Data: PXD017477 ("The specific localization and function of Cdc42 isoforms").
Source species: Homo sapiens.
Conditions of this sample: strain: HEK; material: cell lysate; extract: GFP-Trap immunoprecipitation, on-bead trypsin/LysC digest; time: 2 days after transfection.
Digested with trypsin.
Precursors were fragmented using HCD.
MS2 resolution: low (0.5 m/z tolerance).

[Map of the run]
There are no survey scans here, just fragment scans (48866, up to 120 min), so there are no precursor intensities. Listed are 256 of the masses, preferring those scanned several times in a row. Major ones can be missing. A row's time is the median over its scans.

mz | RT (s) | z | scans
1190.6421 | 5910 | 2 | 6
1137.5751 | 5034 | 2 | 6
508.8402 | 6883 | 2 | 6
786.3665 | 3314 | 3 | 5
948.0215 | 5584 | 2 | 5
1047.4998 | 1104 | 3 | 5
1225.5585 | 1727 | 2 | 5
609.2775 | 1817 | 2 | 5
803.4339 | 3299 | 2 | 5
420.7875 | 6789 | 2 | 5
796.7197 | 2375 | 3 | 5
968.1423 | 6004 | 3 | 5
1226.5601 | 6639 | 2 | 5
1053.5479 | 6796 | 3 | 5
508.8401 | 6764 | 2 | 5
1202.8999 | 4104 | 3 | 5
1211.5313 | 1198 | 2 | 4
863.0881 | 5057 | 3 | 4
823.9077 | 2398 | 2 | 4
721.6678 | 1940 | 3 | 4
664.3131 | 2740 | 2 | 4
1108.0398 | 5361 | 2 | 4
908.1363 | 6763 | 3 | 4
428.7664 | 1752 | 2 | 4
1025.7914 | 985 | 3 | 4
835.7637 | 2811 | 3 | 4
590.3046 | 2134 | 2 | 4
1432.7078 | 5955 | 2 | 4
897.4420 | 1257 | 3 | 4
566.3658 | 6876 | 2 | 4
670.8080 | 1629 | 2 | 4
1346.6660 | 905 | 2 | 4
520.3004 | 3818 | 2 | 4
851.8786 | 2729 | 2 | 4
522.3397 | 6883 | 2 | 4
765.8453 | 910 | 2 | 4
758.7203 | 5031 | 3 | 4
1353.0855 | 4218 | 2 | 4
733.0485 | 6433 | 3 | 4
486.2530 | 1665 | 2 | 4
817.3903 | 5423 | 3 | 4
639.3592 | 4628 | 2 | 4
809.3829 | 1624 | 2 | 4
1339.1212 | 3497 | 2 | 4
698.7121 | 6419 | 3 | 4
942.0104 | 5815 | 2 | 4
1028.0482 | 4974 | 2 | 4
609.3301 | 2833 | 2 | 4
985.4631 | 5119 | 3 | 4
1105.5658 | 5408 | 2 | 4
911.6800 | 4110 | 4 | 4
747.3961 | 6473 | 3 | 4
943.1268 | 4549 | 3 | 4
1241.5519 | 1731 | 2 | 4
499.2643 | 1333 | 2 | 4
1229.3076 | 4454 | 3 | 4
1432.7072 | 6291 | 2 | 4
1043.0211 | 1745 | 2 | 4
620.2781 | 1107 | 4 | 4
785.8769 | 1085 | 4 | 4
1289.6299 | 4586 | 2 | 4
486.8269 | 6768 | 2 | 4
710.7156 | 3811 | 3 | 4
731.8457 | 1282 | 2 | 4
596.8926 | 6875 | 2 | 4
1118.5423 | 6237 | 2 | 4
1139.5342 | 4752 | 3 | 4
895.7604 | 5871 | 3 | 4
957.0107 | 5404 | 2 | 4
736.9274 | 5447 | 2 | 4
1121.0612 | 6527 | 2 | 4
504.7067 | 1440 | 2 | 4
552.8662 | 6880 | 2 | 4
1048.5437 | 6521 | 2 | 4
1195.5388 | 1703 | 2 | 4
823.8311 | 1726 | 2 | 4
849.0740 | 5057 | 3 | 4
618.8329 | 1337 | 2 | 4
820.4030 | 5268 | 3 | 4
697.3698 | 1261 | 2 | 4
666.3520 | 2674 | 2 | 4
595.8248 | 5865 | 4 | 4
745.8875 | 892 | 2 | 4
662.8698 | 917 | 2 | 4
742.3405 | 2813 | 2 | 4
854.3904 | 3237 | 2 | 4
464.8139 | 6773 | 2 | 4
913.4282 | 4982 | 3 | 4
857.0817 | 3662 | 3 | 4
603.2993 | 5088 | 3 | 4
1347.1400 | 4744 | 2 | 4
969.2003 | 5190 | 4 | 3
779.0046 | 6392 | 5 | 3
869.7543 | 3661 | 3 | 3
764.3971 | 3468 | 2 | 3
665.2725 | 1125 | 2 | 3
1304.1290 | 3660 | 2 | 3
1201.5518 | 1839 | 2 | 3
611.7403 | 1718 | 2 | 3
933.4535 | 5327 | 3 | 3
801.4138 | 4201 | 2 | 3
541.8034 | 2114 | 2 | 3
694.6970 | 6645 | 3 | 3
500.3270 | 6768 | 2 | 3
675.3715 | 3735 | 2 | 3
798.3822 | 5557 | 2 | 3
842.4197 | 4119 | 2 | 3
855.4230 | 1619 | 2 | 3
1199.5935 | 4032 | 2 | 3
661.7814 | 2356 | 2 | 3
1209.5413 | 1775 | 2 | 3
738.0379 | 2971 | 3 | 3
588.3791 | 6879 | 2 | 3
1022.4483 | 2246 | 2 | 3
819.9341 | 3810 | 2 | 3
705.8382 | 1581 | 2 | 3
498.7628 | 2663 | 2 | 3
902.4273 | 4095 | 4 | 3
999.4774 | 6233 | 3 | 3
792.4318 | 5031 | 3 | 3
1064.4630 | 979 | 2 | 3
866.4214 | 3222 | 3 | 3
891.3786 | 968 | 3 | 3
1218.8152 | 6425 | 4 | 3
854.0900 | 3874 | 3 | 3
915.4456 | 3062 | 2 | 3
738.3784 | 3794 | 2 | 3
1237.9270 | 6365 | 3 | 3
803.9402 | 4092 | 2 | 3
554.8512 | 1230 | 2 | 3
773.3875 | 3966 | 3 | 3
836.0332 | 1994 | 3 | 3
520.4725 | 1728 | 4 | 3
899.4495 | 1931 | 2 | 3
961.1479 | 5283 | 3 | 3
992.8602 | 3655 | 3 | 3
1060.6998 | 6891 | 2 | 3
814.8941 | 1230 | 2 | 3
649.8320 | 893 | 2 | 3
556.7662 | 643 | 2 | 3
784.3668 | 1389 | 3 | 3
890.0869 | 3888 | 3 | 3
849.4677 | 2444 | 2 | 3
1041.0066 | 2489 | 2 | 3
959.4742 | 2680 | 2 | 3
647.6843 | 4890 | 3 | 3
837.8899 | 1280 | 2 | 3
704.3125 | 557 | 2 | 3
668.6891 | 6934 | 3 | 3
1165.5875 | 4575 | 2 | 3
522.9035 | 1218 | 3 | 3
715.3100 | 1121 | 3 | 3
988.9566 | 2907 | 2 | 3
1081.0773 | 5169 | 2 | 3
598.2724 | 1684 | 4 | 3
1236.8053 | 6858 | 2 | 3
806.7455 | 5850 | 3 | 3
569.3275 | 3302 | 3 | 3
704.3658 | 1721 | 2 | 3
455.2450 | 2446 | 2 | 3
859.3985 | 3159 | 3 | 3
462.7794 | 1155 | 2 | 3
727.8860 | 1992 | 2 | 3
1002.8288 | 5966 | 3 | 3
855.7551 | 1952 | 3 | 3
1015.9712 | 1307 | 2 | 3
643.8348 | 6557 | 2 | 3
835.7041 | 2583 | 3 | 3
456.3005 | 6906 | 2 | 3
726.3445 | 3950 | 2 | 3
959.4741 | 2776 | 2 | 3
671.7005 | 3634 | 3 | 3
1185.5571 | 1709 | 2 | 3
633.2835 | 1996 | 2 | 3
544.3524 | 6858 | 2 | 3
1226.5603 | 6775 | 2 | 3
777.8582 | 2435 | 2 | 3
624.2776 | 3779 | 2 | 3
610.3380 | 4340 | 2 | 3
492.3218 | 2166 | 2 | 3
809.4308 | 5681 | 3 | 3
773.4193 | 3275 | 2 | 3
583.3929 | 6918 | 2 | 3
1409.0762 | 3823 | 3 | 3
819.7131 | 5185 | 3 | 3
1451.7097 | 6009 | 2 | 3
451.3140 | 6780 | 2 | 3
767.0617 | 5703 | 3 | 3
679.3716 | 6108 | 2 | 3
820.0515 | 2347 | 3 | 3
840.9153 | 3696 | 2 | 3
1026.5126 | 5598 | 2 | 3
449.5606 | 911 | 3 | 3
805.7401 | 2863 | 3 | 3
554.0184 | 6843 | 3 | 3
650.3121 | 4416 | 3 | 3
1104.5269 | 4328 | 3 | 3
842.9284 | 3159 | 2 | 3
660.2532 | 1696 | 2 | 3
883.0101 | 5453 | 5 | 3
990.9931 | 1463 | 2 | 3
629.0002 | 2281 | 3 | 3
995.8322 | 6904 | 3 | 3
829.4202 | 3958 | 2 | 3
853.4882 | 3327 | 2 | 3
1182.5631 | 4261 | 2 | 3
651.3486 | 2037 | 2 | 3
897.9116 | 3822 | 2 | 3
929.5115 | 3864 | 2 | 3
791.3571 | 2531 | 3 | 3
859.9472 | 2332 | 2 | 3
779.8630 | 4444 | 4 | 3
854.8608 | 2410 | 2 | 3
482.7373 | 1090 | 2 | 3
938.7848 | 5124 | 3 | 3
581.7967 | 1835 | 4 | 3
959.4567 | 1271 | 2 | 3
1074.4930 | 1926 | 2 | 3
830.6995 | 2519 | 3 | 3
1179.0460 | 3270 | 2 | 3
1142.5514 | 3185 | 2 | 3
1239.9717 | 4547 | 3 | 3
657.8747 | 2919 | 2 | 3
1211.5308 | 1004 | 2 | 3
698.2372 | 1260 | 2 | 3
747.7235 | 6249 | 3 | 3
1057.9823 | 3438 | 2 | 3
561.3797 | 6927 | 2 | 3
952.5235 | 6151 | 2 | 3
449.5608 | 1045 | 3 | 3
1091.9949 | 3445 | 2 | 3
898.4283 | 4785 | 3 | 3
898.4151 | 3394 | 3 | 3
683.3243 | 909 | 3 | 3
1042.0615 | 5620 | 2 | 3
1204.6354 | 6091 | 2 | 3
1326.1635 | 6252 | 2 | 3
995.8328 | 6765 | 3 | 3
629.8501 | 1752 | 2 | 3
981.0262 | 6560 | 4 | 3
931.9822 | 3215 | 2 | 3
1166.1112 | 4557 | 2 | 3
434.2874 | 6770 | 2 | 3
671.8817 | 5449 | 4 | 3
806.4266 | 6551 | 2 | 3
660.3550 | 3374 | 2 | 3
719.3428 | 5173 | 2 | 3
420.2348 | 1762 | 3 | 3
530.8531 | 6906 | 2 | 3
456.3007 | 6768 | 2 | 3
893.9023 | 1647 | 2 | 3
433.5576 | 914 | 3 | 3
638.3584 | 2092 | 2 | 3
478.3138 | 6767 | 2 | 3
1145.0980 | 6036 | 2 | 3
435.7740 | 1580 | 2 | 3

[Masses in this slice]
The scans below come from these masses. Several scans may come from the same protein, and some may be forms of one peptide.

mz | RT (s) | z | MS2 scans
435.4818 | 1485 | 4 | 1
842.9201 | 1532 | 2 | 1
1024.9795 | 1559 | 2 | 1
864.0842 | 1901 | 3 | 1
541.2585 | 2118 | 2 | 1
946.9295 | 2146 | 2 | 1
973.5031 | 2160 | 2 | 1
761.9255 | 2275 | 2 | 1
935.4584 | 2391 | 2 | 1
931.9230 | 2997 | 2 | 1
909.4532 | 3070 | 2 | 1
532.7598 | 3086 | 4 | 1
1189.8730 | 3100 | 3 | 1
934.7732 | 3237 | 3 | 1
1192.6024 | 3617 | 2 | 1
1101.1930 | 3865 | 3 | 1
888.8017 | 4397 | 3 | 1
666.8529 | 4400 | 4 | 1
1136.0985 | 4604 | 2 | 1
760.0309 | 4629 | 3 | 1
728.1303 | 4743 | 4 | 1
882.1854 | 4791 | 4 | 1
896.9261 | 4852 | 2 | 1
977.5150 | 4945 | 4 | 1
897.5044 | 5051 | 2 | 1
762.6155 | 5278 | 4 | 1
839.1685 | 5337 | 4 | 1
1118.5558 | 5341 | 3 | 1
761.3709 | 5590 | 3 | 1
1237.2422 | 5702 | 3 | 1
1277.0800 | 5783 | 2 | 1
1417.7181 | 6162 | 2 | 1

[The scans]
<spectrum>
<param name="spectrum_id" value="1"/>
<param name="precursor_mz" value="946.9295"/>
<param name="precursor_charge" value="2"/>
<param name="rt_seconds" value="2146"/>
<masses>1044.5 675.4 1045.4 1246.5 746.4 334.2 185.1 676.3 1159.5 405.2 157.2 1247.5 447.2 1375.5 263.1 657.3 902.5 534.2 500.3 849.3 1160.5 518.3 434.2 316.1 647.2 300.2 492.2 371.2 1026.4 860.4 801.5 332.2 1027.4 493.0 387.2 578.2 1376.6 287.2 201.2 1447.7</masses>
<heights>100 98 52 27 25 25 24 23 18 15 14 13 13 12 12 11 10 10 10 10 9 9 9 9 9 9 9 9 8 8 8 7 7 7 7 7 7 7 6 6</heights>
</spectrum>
Leading candidate: IAFDAESDPSNAPGSGTEK
Confidence in the match: confident, 99%
Identified fragments: y4 434.2; y6 578.2; y7 675.4; y8 746.4; y9 860.4; y11 1044.5; y12 1159.5; y13 1246.5; y14 1375.5; b2 185.1; b3 332.2; b4 447.2; b5 518.3; b6 647.2; b8 849.3; y7-H2O 657.3; y11-H2O 1026.4; b5-H2O 500.3; a2 157.2; y7 isotope 676.3; y11 isotope 1045.4; y12 isotope 1160.5; y13 isotope 1247.5; y14 isotope 1376.6

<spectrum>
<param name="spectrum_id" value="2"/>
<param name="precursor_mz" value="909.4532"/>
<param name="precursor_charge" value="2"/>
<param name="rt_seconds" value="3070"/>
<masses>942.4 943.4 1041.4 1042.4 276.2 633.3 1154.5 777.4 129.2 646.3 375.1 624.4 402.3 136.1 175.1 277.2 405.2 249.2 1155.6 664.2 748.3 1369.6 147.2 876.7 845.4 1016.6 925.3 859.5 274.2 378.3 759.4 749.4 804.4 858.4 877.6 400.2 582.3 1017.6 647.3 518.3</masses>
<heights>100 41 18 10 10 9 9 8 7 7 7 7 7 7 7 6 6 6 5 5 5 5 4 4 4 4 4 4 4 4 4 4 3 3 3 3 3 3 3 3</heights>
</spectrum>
Leading candidate: YLTASQLVPPDNQDTR
Confidence in the match: confident, 99%
Identified fragments: y1 175.1; y2 276.2; y5 633.3; y6 748.3; y7 845.4; y8 942.4; y9 1041.4; y10 1154.5; y12 1369.6; b3 378.3; b6 664.2; b7 777.4; y8-NH3 925.3; b5-H2O 518.3; b6-H2O 646.3; b7-H2O 759.4; b8-H2O 858.4; b8-NH3 859.5; a2 249.2; y8 isotope 943.4; y9 isotope 1042.4; y10 isotope 1155.6

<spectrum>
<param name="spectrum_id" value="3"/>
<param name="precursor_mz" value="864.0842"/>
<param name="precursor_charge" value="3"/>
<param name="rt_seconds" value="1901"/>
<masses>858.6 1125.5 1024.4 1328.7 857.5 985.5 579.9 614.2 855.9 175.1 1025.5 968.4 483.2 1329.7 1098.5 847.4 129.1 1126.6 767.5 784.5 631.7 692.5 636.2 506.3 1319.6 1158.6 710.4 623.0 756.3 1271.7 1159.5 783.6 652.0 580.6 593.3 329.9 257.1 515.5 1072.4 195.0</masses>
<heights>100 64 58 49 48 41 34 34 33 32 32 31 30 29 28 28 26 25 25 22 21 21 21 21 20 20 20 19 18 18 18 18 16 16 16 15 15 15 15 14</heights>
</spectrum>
Leading candidate: YRDAGLHCLELGHTGEAGPHAMVR
Confidence in the match: probable, 90%
Identified fragments: y1 175.1; y6 710.4; y7 767.5; y10 1024.4; y11 1125.5; y12^2+ 631.7; y13 1319.6; y17^3+ 593.3; b4 506.3; b10 1158.6; b10^2+ 579.9; b11 1271.7; b11^2+ 636.2; b12 1328.7; y2-NH3 257.1; y12-H2O^2+ 623.0; b9^2+ or y15-H2O^3+ 515.5; y10 isotope 1025.5; y11 isotope 1126.6; b10 isotope 1159.5; b12 isotope 1329.7

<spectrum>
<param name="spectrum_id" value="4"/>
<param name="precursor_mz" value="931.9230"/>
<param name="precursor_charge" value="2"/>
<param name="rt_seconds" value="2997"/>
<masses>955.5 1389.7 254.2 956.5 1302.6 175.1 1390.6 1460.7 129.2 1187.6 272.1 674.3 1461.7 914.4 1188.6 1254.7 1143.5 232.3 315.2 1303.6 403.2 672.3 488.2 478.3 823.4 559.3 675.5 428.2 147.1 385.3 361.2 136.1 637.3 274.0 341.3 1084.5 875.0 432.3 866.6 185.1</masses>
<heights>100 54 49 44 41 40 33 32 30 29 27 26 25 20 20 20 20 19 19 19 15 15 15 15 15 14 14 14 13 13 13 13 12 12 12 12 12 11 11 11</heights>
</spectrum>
Leading candidate: ASIMASDCEPALNQAEGR
Confidence in the match: probable, 90%
Identified fragments: y1 175.1; y2 232.3; y3 361.2; y4 432.3; y6 674.3; y9 955.5; y9^2+ 478.3; y10 1084.5; y11 1187.6; y12 1302.6; y13 1389.7; y14 1460.7; b3 272.1; b4 403.2; b13 1303.6; b3-H2O 254.2; b4-H2O 385.3; y6 isotope 675.5; y9 isotope 956.5; y11 isotope 1188.6; y13 isotope 1390.6; y14 isotope 1461.7

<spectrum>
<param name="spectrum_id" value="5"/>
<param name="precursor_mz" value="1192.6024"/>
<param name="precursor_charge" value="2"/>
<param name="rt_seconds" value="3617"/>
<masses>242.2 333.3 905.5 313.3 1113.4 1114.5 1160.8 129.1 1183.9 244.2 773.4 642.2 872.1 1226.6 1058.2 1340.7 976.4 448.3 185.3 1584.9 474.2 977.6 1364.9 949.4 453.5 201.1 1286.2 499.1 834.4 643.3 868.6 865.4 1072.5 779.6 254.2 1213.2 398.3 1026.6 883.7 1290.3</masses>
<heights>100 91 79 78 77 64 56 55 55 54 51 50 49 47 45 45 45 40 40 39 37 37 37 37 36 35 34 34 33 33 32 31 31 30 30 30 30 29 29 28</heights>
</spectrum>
Leading candidate: LQATLDMQSGIIHAAEEKDWK
Confidence in the match: confident, 99%
Identified fragments: y2 333.3; y3 448.3; y6 834.4; y7 905.5; y8 976.4; y9 1113.4; y10 1226.6; y15^2+ 872.1; y19^2+ 1072.5; b2 242.2; b3 313.3; b6 642.2; b7 773.4; b19^2+ 1026.6; y1-H2O 129.1; b8-H2O 883.7; prec-H2O^2+ 1183.9; y9 isotope 1114.5

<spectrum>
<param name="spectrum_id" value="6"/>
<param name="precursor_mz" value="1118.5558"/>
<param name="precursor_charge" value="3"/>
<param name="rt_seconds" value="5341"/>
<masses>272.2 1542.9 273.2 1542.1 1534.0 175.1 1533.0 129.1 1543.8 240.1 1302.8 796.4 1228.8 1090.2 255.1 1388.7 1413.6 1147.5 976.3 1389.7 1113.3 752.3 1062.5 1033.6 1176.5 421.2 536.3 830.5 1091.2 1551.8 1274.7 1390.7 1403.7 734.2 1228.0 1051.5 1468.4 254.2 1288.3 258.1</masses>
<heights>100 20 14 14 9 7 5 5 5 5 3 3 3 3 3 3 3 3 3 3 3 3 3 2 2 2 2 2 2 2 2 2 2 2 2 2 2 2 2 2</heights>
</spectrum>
Leading candidate: EKYDTDFYILDKYPLAVRPFYTMPDPR
Confidence in the match: probable, 90%
Identified fragments: y1 175.1; y2 272.2; y14^2+ 830.5; y16^2+ 976.3; y17^2+ 1033.6; y18^2+ 1090.2; b2 258.1; b3 421.2; b4 536.3; b6 752.3; b8 1062.5; b11 1403.7; b25^2+ 1542.1; y2-H2O 254.2; y2-NH3 255.1; b2-H2O 240.1; a9 1147.5

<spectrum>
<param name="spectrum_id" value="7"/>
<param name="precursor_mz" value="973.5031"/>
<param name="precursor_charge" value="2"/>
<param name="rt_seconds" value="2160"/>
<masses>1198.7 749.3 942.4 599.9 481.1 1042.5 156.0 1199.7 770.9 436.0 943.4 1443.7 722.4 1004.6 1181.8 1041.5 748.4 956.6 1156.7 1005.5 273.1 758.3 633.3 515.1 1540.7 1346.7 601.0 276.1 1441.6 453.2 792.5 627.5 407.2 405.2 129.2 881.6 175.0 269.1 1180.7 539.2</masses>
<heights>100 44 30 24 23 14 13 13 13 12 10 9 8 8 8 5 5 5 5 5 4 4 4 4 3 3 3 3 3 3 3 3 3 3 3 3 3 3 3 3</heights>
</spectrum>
Compared with scan 2, this peptide measures about 128.10 Da heavier. Shared peaks include that scan's y1, y2, y5, y6, y8 and y9. Shifted by that mass: that scan's b6 to 792.5 (b7 here).
Leading candidate: KYLTASQLVPPDNQDTR
Confidence in the match: confident, 99%
Identified fragments: y1 175.0; y2 276.1; y5 633.3; y6 748.4; y8 942.4; y9 1041.5; b3 405.2; b7 792.5; b8^2+ 453.2; b9 1004.6; b11 1198.7; b11^2+ 599.9; b11-H2O 1180.7; b11-NH3 1181.8; y8 isotope 943.4; b9 isotope 1005.5; b11 isotope 1199.7

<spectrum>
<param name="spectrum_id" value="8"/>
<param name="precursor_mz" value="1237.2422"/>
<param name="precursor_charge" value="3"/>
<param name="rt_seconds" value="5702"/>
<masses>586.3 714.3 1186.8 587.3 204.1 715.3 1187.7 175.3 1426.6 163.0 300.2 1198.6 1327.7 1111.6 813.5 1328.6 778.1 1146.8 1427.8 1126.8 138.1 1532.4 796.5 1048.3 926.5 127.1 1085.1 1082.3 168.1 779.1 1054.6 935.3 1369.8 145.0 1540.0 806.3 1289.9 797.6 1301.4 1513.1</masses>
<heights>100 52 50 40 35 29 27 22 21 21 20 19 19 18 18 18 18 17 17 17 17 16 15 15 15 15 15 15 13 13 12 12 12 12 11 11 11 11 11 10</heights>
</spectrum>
Leading candidate: SVEGYYQESGRAGRDGEISHCLLFYTYHDVTR picked at isotope +1
Confidence in the match: possible, 50%
Identified fragments: y1 175.3; y8 1054.6; y11 1427.8; y11^2+ 714.3; y18^2+ 1085.1; b12 1327.7; b12 isotope 1328.6

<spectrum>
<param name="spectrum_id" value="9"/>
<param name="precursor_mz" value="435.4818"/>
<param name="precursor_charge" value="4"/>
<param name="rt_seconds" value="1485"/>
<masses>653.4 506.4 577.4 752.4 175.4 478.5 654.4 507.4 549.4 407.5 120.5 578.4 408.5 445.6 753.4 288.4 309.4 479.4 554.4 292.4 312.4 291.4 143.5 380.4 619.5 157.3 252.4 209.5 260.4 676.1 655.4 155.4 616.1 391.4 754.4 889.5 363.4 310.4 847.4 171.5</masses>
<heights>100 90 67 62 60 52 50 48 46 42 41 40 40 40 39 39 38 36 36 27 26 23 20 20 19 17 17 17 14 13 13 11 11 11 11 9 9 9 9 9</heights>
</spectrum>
Leading candidate: none found

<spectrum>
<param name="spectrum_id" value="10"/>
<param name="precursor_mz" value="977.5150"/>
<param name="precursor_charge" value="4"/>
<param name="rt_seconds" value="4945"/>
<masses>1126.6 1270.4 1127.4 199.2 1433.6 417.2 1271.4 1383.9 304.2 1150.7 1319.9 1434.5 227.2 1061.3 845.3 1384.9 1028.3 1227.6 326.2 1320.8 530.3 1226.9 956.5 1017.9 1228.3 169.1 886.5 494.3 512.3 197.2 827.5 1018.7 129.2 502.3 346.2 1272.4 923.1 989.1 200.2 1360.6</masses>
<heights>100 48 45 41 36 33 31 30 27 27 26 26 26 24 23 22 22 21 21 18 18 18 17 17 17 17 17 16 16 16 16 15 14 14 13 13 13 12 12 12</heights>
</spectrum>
Leading candidate: ILCEAPVESVVQVSGTVISRPAGQENPKMPTGEIEIK picked at isotope +1
Confidence in the match: probable, 85%
Identified fragments: y4 502.3; y8 886.5; y23^2+ 1226.9; y24^2+ 1270.4; y25^2+ 1319.9; y26^2+ 1383.9; y26^3+ 923.1; y27^2+ 1433.6; y30^3+ 1061.3; y32^3+ 1126.6; y35^3+ 1227.6; b2 227.2; b5 530.3; b19^2+ 956.5; y1-H2O 129.2; b5-H2O 512.3; a2 199.2; y28^3+ or y18-H2O^2+ 989.1

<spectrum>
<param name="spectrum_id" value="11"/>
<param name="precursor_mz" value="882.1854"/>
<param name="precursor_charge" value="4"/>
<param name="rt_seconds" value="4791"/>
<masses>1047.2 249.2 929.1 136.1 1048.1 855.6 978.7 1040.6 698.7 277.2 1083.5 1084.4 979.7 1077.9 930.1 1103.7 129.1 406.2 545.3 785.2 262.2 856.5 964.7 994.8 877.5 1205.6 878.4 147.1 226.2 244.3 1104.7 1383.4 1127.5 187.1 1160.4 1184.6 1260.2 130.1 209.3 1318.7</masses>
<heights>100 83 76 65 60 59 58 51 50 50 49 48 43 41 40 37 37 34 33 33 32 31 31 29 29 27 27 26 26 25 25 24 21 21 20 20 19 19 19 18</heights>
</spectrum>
Leading candidate: LYELNKDSELLIHVFPCVPERPGMPCPGEDK
Confidence in the match: probable, 90%
Identified fragments: y1 147.1; y2 262.2; y5 545.3; y25^2+ 1383.4; b2 277.2; b3 406.2; b10 1205.6; b11 1318.7; b13^2+ 785.2; b26^3+ 994.8; b30^3+ 1127.5; y1-H2O 129.1; y2-H2O 244.3; a2 249.2; imm. Y 136.1

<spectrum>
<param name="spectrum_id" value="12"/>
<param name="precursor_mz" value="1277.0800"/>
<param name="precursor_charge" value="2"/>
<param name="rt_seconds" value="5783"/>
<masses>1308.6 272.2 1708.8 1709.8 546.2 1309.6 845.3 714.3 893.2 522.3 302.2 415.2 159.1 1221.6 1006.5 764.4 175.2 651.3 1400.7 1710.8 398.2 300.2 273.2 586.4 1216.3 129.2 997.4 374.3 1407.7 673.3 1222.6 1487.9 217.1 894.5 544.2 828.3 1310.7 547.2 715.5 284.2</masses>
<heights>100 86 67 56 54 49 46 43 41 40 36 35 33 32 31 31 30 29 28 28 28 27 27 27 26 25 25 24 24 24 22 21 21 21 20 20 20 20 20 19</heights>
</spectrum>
Leading candidate: WIDEEGDPCTVSSQLELEEAFR
Confidence in the match: probable, 90%
Identified fragments: y1 175.2; y4 522.3; y5 651.3; y6 764.4; y7 893.2; y8 1006.5; y10 1221.6; y11 1308.6; y12 1407.7; y15 1708.8; b2 300.2; b3 415.2; b4 544.2; b5 673.3; b7 845.3; b3-NH3 398.2; b7-NH3 828.3; a2 272.2; y10 isotope 1222.6; y11 isotope 1309.6; y15 isotope 1709.8

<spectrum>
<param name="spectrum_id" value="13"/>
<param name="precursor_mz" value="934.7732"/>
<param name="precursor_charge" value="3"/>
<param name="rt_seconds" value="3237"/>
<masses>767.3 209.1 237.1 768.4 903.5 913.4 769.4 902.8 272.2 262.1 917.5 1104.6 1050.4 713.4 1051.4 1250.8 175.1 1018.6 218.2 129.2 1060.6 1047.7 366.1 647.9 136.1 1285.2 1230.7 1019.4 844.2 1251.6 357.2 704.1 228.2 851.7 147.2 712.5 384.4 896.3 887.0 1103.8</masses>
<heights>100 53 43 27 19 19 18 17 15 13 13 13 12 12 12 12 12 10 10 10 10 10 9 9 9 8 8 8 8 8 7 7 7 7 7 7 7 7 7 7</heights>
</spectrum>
Leading candidate: HVFEQASNHPFLVGLHSC[+31.9898]FQTESR
Confidence in the match: possible, 40%
Identified fragments: y1 175.1; y2 262.1; y6 767.3; y6^2+ 384.4; b2 237.1; b6 712.5; b6^2+ 357.2; b8 913.4; b9 1050.4; b11^2+ 647.9; b18^2+ 1018.6; b3-H2O 366.1; b8-NH3 896.3; a2 209.1; y6 isotope 768.4

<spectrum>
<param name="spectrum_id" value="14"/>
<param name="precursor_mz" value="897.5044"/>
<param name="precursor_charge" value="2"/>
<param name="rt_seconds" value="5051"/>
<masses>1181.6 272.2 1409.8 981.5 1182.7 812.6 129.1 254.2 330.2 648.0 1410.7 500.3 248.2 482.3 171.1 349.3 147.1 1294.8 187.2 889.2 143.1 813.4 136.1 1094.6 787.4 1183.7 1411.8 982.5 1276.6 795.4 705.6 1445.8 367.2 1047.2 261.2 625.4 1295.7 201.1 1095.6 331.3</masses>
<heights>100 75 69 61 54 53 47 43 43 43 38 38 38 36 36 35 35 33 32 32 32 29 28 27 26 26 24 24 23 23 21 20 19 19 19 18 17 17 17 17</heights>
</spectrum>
Leading candidate: SLLWLSLAHNRIQDK
Confidence in the match: probable, 90%
Identified fragments: y1 147.1; y8 981.5; y9 1094.6; y10 1181.6; y11 1294.8; y11^2+ 648.0; b2 201.1; b4 500.3; y1-H2O 129.1; b4-H2O 482.3; b7-H2O 795.4; y8 isotope 982.5; y9 isotope 1095.6; y10 isotope 1182.7; y11 isotope 1295.7

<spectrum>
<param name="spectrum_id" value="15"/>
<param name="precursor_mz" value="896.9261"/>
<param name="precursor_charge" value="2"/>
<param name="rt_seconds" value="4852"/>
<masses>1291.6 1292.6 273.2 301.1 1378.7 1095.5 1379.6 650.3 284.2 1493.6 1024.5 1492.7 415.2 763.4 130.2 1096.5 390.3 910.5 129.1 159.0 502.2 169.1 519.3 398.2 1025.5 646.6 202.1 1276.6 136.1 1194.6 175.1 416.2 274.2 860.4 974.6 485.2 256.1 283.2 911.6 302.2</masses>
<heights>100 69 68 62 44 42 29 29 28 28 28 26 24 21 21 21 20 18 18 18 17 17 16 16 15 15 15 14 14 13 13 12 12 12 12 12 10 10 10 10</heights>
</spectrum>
Leading candidate: NWNSPVANFIMESQR
Confidence in the match: confident, 99%
Identified fragments: y1 175.1; y3 390.3; y4 519.3; y5 650.3; y6 763.4; y7 910.5; y8 1024.5; y9 1095.5; y10 1194.6; y11 1291.6; y11^2+ 646.6; y12 1378.7; y13 1492.7; b2 301.1; b3 415.2; b4 502.2; b2-H2O 283.2; b2-NH3 284.2; b3-NH3 398.2; b4-NH3 485.2; a2 273.2; imm. W 159.0; y7 isotope 911.6; y8 isotope 1025.5; y9 isotope 1096.5; y11 isotope 1292.6; y12 isotope 1379.6; y13 isotope 1493.6

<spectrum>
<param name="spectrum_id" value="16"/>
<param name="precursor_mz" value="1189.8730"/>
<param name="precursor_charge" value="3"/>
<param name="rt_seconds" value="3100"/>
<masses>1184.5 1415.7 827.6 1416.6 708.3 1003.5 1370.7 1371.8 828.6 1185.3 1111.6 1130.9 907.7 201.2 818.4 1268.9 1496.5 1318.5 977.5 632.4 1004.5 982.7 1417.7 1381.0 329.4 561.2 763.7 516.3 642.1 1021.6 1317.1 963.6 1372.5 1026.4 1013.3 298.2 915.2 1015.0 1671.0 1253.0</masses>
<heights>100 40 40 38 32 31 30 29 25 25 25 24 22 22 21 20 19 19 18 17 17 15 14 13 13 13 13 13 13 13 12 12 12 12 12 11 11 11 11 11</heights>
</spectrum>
Leading candidate: QTMAEVFEKEQSICAAEEQPAEDGQGETNKNR
Confidence in the match: probable, 90%
Identified fragments: y5 632.4; y7 818.4; y9 1003.5; y12 1318.5; y13 1415.7; y13^2+ 708.3; y23^2+ 1253.0; y24^2+ 1317.1; y25^2+ 1381.0; b5 561.2; b18^2+ 1013.3; y18-H2O^2+ 963.6; y19-H2O^2+ 1015.0; y9 isotope 1004.5; y13 isotope 1416.6

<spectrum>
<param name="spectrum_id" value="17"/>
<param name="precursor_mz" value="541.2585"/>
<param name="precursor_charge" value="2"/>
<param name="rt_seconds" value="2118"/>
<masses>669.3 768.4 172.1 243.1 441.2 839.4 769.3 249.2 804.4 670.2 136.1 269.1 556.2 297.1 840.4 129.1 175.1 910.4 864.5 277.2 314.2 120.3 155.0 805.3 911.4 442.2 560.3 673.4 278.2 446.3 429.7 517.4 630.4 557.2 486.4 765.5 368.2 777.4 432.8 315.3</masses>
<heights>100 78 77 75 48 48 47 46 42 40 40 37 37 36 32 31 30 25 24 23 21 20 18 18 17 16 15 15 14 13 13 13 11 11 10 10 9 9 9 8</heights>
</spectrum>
Leading candidate: GNAAVLDYCR
Confidence in the match: probable, 90%
Identified fragments: y1 175.1; y2 278.2; y3 441.2; y4 556.2; y5 669.3; y6 768.4; y7 839.4; y8 910.4; b2 172.1; b3 243.1; b4 314.2; b8 804.4; b2-NH3 155.0; b4-NH3 297.1; imm. Y 136.1; y3 isotope 442.2; y4 isotope 557.2; y5 isotope 670.2; y6 isotope 769.3; b8 isotope 805.3; y7 isotope 840.4; y8 isotope 911.4

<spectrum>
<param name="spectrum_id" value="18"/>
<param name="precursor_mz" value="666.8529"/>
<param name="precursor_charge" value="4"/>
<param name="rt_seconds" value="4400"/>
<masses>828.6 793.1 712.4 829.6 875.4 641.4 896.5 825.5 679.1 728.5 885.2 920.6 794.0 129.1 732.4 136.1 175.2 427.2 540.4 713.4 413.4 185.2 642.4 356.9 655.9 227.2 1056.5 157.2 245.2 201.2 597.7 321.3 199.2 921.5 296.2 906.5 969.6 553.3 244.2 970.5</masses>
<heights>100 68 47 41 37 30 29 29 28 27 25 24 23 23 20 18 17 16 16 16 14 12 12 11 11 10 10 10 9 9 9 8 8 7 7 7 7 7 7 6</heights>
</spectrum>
Leading candidate: YRLSFAHPPSAEVEAIALATLHDR
Confidence in the match: confident, 99%
Identified fragments: y1 175.2; y3 427.2; y4 540.4; y5 641.4; y5^2+ 321.3; y6 712.4; y6^2+ 356.9; y7 825.5; y7^2+ 413.4; y8 896.5; y17^3+ 597.7; b7 875.4; b12^2+ 679.1; b13^2+ 728.5; b14^2+ 793.1; b15^2+ 828.6; b16^2+ 885.2; b17^2+ 920.6; y1-H2O 157.2; imm. Y 136.1; y5 isotope 642.4; y6 isotope 713.4

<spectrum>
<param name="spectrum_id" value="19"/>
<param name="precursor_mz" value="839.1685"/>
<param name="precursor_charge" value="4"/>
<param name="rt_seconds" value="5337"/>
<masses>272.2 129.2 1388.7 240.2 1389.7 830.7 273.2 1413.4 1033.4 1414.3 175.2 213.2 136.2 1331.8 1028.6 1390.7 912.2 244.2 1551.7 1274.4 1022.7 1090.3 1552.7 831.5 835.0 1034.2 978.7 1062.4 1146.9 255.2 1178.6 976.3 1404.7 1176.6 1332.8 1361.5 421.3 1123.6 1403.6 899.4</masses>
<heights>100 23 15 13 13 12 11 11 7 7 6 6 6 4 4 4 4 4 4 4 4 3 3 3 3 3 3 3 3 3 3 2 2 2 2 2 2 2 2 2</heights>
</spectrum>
Same neutral mass as scan 6, at another charge and at about the same time. The peaks in common include scan 6's b3, b8, b11, y1, y2, y14^2+, y16^2+ and y18^2+.
Leading candidate: EKYDTDFYILDKYPLAVRPFYTMPDPR
Confidence in the match: probable, 90%
Identified fragments: y1 175.2; y2 272.2; y9 1123.6; y14^2+ 830.7; y15^2+ 912.2; y16^2+ 976.3; y18^2+ 1090.3; y19^2+ 1146.9; y24^3+ 978.7; b3 421.3; b7 899.4; b8 1062.4; b11 1403.6; y2-NH3 255.2; b2-H2O 240.2; prec-H2O^4+ 835.0; imm. Y 136.2

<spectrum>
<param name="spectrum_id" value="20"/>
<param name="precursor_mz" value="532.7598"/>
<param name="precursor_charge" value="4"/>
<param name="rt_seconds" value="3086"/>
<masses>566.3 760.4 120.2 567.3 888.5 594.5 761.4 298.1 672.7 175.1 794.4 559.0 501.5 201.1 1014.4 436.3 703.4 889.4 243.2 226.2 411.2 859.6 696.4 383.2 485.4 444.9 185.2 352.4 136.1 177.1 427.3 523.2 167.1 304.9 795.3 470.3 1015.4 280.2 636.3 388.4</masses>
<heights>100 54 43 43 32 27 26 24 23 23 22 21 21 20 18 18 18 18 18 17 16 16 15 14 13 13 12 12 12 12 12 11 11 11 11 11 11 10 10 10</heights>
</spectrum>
Leading candidate: LGCHPQTGFADIQGHPFFR
Confidence in the match: probable, 90%
Identified fragments: y1 175.1; y4 566.3; y5 703.4; y5^2+ 352.4; y6 760.4; y7 888.5; y7^2+ 444.9; y8^2+ 501.5; y9^2+ 559.0; y10^2+ 594.5; y12^2+ 696.4; y15^2+ 859.6; b4 411.2; b6 636.3; b8 794.4; a4 383.2; imm. F 120.2; y4 isotope 567.3; y6 isotope 761.4; b8 isotope 795.3; y7 isotope 889.4

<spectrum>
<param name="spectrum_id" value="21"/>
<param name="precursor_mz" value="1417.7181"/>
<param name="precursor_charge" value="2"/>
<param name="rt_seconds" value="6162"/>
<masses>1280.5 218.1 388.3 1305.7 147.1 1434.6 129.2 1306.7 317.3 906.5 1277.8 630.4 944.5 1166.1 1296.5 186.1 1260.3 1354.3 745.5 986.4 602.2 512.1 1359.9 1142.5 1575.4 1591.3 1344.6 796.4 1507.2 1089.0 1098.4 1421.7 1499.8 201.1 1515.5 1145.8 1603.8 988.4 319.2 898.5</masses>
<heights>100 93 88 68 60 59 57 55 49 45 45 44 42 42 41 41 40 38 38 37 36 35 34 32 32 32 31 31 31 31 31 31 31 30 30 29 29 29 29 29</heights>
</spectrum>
Leading candidate: FEPTVFRDTLVQGLNEAGDDLEAVAK
Confidence in the match: probable, 90%
Identified fragments: y1 147.1; y2 218.1; y3 317.3; y4 388.3; y6 630.4; y7 745.5; y10 988.4; y13 1344.6; b11 1305.7; b14 1603.8; y1-H2O 129.2; a11 1277.8; b11 isotope 1306.7

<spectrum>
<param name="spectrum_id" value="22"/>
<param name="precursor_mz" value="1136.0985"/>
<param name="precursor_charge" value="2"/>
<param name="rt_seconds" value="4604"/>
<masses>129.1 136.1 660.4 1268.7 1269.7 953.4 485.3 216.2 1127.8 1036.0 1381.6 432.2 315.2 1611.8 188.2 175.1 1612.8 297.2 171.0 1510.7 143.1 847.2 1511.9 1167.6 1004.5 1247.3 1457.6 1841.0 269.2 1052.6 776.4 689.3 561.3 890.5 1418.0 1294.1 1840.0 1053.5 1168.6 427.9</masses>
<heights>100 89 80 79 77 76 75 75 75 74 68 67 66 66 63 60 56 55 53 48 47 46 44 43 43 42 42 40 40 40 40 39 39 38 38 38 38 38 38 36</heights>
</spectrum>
Leading candidate: KGFVEVTELTDVTYTSNLVR
Confidence in the match: confident, 99%
Identified fragments: y1 175.1; y6 689.3; y8 953.4; y9 1052.6; y10 1167.6; y11 1268.7; y12 1381.6; y13 1510.7; y14 1611.8; y16 1840.0; b4 432.2; b5 561.3; b6 660.4; b8 890.5; b3-H2O 315.2; imm. Y 136.1; y10 isotope 1168.6; y11 isotope 1269.7; y13 isotope 1511.9; y14 isotope 1612.8; y16 isotope 1841.0

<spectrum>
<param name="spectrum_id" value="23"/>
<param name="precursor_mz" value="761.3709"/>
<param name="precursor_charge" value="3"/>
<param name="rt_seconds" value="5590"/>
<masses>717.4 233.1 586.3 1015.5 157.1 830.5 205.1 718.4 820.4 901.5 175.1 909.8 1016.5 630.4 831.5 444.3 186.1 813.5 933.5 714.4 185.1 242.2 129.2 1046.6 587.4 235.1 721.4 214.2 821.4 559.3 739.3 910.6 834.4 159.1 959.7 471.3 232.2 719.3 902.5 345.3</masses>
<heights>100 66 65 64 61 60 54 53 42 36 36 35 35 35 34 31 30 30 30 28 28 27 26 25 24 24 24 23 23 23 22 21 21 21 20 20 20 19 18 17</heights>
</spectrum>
Leading candidate: TMMACGGSIQTSVNALSADVLGR
Confidence in the match: probable, 90%
Identified fragments: y1 175.1; y2 232.2; y3 345.3; y4 444.3; y5 559.3; y6 630.4; y7 717.4; y8 830.5; y9 901.5; y10 1015.5; b2 233.1; b8 739.3; y1-H2O 157.1; y2-H2O 214.2; y8-NH3 813.5; b9-H2O 834.4; a2 205.1; y7 isotope 718.4; y8 isotope 831.5; y9 isotope 902.5; y10 isotope 1016.5

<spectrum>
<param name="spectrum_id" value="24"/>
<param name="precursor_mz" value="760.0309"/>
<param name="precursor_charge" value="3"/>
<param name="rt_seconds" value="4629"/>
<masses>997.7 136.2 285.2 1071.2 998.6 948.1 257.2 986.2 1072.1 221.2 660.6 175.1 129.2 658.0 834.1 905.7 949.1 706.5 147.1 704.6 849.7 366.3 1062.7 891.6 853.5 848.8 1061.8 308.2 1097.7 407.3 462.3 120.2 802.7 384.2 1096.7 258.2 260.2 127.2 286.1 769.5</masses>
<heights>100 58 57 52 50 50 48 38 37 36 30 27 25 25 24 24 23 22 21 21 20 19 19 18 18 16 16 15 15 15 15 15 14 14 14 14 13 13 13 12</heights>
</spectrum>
Leading candidate: HFVLDECDKMLEQLDMRR
Confidence in the match: probable, 90%
Identified fragments: y1 175.1; y3 462.3; y10^2+ 660.6; y12^2+ 769.5; y13^2+ 834.1; y14^2+ 891.6; y15^2+ 948.1; y16^2+ 997.7; y17^2+ 1071.2; b2 285.2; b3 384.2; b3-H2O 366.3; a2 257.2; imm. F 120.2

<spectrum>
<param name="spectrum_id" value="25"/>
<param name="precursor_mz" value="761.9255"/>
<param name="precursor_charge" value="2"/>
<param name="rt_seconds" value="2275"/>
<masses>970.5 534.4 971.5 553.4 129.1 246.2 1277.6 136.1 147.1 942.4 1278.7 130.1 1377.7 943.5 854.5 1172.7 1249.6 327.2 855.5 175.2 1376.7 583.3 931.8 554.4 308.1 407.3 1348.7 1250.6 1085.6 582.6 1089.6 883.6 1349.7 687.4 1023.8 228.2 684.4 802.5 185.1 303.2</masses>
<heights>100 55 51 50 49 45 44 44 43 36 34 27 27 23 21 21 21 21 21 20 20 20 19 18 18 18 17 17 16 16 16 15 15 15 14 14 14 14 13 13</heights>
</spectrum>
Leading candidate: SSQMPRPSVPPLVK
Confidence in the match: confident, 99%
Identified fragments: y2 246.2; y5 553.4; y10 1089.6; y12 1348.7; b2 175.2; b3 303.2; b6 687.4; b9 970.5; b10^2+ 534.4; b12 1277.6; b13 1376.7; y1-H2O 129.1; y2-H2O 228.2; a12 1249.6; y1 or a2 147.1; y5 isotope 554.4; b9 isotope 971.5; b12 isotope 1278.7; y12 isotope 1349.7

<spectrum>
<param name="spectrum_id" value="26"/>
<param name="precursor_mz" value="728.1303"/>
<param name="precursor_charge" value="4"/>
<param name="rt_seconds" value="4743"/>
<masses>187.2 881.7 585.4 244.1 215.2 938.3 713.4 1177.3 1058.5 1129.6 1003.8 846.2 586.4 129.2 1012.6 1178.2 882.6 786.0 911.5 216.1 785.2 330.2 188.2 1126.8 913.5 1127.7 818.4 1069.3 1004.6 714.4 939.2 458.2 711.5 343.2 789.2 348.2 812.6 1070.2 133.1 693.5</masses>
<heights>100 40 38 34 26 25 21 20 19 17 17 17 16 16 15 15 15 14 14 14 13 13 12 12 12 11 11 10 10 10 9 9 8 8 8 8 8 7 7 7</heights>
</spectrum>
Leading candidate: TLDQVTDMMIANSHNLIVTVKPANQR
Confidence in the match: confident, 99%
Identified fragments: y5 585.4; y6 713.4; y7 812.6; y8 913.5; y9 1012.6; y14^2+ 789.2; y15^2+ 846.2; y16^2+ 881.7; y17^2+ 938.3; y18^2+ 1003.8; y19^2+ 1069.3; y20^2+ 1126.8; y21^2+ 1177.3; y21^3+ 785.2; y22^3+ 818.4; b2 215.2; b3 330.2; b4 458.2; y6-H2O^2+ 348.2; a2 187.2; y5 isotope 586.4; y6 isotope 714.4

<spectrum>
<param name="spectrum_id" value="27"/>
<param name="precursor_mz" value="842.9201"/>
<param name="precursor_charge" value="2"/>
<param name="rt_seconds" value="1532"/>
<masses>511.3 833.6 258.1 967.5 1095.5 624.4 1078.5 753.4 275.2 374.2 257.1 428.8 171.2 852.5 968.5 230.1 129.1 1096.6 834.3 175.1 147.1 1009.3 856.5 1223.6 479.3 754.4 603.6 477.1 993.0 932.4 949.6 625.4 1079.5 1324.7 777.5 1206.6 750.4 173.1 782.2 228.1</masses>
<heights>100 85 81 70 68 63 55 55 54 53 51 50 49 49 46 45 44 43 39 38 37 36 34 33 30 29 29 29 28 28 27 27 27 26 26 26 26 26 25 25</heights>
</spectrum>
Leading candidate: IGSCTQQDVELHVQK
Confidence in the match: probable, 90%
Identified fragments: y1 147.1; y2 275.2; y3 374.2; y4 511.3; y5 624.4; y6 753.4; y7 852.5; y8 967.5; y9 1095.5; y10 1223.6; y11 1324.7; b2 171.2; b3 258.1; b9 932.4; y1-H2O 129.1; y2-H2O 257.1; y8-H2O 949.6; y10-NH3 1206.6; y10-H2O^2+ 603.6; y14-H2O^2+ 777.5; a3 230.1; prec-H2O^2+ 833.6; y5 isotope 625.4; y6 isotope 754.4; y8 isotope 968.5; y9 isotope 1096.6

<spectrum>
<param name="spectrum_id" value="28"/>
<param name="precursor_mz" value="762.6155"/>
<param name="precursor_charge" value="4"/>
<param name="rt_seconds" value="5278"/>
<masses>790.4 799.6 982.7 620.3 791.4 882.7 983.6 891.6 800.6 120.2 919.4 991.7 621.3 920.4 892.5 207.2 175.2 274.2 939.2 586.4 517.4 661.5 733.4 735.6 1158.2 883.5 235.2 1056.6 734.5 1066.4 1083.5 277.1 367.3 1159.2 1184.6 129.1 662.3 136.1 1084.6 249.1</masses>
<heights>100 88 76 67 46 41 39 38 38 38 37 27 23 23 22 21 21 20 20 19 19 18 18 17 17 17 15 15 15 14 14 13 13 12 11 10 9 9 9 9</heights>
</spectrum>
Leading candidate: AYYRGDIMITHFEPSISFEGLCNEVR
Confidence in the match: probable, 90%
Identified fragments: y1 175.2; y2 274.2; y4 517.4; y5 620.3; y6 733.4; y6^2+ 367.3; y7 790.4; y8 919.4; y9 1066.4; b2 235.2; b9 1083.5; b10 1184.6; b13^2+ 799.6; b15^2+ 891.6; b17^2+ 991.7; b20^2+ 1158.2; a2 207.2; b11^2+ or b17^3+ 661.5; b23^3+ or b15-H2O^2+ 882.7; b17-H2O^2+ or y17^2+ 982.7; imm. F 120.2; imm. Y 136.1; y5 isotope 621.3; y7 isotope 791.4; y8 isotope 920.4; b9 isotope 1084.6

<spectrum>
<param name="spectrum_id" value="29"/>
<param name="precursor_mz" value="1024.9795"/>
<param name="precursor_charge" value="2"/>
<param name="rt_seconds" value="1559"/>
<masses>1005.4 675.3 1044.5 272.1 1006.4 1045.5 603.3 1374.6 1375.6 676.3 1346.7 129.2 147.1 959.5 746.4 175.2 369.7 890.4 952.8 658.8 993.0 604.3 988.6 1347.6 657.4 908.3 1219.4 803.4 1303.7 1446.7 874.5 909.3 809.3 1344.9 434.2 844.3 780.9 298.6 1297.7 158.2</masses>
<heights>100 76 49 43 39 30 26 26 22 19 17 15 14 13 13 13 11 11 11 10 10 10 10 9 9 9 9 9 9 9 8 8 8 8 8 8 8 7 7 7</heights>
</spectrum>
Compared with scan 1, the neutral mass is about 156.10 Da heavier. Recurring here: that scan's y4, y7, y8, y11 and y14. Moved by the same mass: scan 1's b4 to 603.3 (b5 here), b6 to 803.4 (b7 here), b8 to 1005.4 (b9 here).
Leading candidate: RIAFDAESDPSNAPGSGTEK
Confidence in the match: confident, 99%
Identified fragments: y1 147.1; y4 434.2; y7 675.3; y8 746.4; y11 1044.5; y14 1375.6; y15 1446.7; b5 603.3; b7 803.4; b8 890.4; b9 1005.4; b12 1303.7; b13 1374.6; b9-NH3 988.6; a1 129.2; a13 1346.7; b6-NH3 or y7-H2O 657.4; b5 isotope 604.3; y7 isotope 676.3; b9 isotope 1006.4; y11 isotope 1045.5

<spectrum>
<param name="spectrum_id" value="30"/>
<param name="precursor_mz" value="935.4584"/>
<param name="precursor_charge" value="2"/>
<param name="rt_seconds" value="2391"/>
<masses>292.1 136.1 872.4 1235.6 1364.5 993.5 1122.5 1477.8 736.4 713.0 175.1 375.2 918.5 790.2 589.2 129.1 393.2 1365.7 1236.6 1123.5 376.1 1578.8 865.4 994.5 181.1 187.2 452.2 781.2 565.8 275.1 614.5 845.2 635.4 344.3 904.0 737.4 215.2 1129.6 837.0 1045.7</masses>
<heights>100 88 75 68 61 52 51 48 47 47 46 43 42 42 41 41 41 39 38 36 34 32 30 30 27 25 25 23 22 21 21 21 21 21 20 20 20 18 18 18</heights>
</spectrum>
Leading candidate: YQTLELEKEFHYNR
Confidence in the match: confident, 99%
Identified fragments: y1 175.1; y3 452.2; y4 589.2; y5 736.4; y6 865.4; y7 993.5; y8 1122.5; y9 1235.6; y10 1364.5; y11 1477.8; y12 1578.8; y12^2+ 790.2; b2 292.1; b3 393.2; b5 635.4; b2-NH3 275.1; b3-H2O 375.2; y5 isotope 737.4; y7 isotope 994.5; y8 isotope 1123.5; y9 isotope 1236.6; y10 isotope 1365.7

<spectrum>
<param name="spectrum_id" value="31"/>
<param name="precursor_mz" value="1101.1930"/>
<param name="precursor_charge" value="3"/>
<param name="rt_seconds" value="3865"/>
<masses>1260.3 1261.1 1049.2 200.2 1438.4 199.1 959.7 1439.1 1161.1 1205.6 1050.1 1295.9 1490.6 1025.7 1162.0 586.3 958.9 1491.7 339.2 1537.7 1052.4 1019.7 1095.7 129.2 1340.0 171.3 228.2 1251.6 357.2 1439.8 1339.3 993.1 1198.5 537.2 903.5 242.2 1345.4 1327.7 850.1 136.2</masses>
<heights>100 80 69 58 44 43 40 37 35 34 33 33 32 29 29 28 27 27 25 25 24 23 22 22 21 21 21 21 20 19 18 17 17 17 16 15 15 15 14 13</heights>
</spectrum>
Leading candidate: NLPTPTSAPTPGLAQGVHAPSTCSYMEATASSR picked at isotope +1
Confidence in the match: probable, 90%
Identified fragments: y11 1205.6; y14 1490.6; y16^2+ 850.1; y23^2+ 1161.1; y25^2+ 1260.3; y26^2+ 1295.9; y27^2+ 1339.3; y29^2+ 1438.4; y30^3+ 993.1; y31^2+ 1537.7; b2 228.2; a2 200.2; y25-NH3^2+ or y25-H2O^2+ 1251.6; imm. Y 136.2; y14 isotope 1491.7

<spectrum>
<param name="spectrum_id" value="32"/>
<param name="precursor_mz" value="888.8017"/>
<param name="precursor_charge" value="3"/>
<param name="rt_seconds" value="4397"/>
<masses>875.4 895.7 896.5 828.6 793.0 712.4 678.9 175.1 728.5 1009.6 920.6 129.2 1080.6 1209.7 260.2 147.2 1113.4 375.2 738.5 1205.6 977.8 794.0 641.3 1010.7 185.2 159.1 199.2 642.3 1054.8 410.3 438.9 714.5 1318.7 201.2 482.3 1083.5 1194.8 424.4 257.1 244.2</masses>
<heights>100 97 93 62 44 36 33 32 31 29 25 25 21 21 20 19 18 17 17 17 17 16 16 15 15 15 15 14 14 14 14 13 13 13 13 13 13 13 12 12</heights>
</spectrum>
Same neutral mass as scan 18, at another charge and at about the same time. The peaks in common include that scan's b13^2+, b14^2+, b15^2+, b17^2+, y1, y5, y6 and y8.
Leading candidate: YRLSFAHPPSAEVEAIALATLHDR
Confidence in the match: confident, 99%
Identified fragments: y1 175.1; y5 641.3; y6 712.4; y8 896.5; y9 1009.6; y10 1080.6; y11 1209.7; y17^2+ 895.7; b6 738.5; b7 875.4; b12^2+ 678.9; b13^2+ 728.5; b14^2+ 793.0; b15^2+ 828.6; b17^2+ 920.6; y3-NH3 410.3; y9 isotope 1010.7

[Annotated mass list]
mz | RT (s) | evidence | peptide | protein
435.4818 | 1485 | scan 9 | unknown | -
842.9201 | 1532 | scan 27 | IGSCTQQDVELHVQK | DARS1
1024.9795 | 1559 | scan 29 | RIAFDAESDPSNAPGSGTEK | ELMO2
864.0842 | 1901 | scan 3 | YRDAGLHCLELGHTGEAGPHAMVR | PFAS
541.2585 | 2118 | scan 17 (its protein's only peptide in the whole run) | GNAAVLDYCR | EMC6 (rests on one peptide)
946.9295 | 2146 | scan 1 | IAFDAESDPSNAPGSGTEK | ELMO2
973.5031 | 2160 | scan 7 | KYLTASQLVPPDNQDTR | PI4KA
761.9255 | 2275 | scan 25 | SSQMPRPSVPPLVK | NDC1
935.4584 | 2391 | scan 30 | YQTLELEKEFHYNR | HOXB6 (or a close relative)
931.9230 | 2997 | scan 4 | ASIMASDCEPALNQAEGR | NCDN
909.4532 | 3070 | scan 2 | YLTASQLVPPDNQDTR | PI4KA
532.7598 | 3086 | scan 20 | LGCHPQTGFADIQGHPFFR | PRKCI
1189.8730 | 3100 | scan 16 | QTMAEVFEKEQSICAAEEQPAEDGQGETNKNR | SEC63
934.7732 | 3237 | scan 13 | HVFEQASNHPFLVGLHSC[+31.9898]FQTESR (only a guess) | PRKCI, if the peptide is right
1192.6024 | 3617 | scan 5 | LQATLDMQSGIIHAAEEKDWK | PSMD11
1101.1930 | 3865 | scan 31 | NLPTPTSAPTPGLAQGVHAPSTCSYMEATASSR picked at isotope +1 | WDR62
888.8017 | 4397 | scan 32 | YRLSFAHPPSAEVEAIALATLHDR | PFAS
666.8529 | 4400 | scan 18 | YRLSFAHPPSAEVEAIALATLHDR | PFAS
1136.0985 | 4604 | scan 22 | KGFVEVTELTDVTYTSNLVR | DNAJC16
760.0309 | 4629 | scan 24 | HFVLDECDKMLEQLDMRR | DDX39A
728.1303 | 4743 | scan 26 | TLDQVTDMMIANSHNLIVTVKPANQR | PARD6G
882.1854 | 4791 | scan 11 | LYELNKDSELLIHVFPCVPERPGMPCPGEDK | PRKCI
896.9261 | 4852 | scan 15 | NWNSPVANFIMESQR | DARS2
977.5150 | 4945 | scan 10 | ILCEAPVESVVQVSGTVISRPAGQENPKMPTGEIEIK picked at isotope +1 | DARS2
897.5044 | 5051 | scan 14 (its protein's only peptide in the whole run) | SLLWLSLAHNRIQDK | LRRC71 (rests on one peptide)
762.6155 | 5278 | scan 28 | AYYRGDIMITHFEPSISFEGLCNEVR | PRKCI
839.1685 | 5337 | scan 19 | EKYDTDFYILDKYPLAVRPFYTMPDPR | DARS1
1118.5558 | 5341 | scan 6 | EKYDTDFYILDKYPLAVRPFYTMPDPR | DARS1
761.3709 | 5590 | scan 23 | TMMACGGSIQTSVNALSADVLGR | CCT7
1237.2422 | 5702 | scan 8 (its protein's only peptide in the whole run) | SVEGYYQESGRAGRDGEISHCLLFYTYHDVTR picked at isotope +1 (uncertain) | BLM, if the peptide is right (rests on one peptide)
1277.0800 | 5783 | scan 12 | WIDEEGDPCTVSSQLELEEAFR | PRKCI
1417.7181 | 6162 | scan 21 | FEPTVFRDTLVQGLNEAGDDLEAVAK | BZW2

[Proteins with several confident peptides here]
- Scans 1 and 29: 2 peptides of Engulfment and cell motility protein 2 (ELMO2, Q96JJ3). These scans cover residues 321-340 of its 720 residues.
- Scans 2 and 7: 2 peptides of Phosphatidylinositol 4-kinase alpha (PI4KA, P42356). These scans cover residues 1419-1435 of its 2102 residues.
- Scans 3, 18 and 32: 2 peptides of Phosphoribosylformylglycinamidine synthase (PFAS, O15067). These scans cover residues 125-148 and 968-991 of its 1338 residues.
- Scans 6, 19 and 27: 2 peptides of Aspartate--tRNA ligase, cytoplasmic (DARS1, P14868). These scans cover residues 127-141 and 382-408 of its 501 residues.
- Scans 10 and 15: 2 peptides of Aspartate--tRNA ligase, mitochondrial (DARS2, Q6PI48). These scans cover residues 106-142 and 409-423 of its 645 residues.
- Scans 11, 12, 20 and 28: 4 peptides of Protein kinase C iota type (PRKCI, P41743). These scans cover residues 30-55, 70-122 and 505-523 of its 596 residues. Scan 13 may belong here too.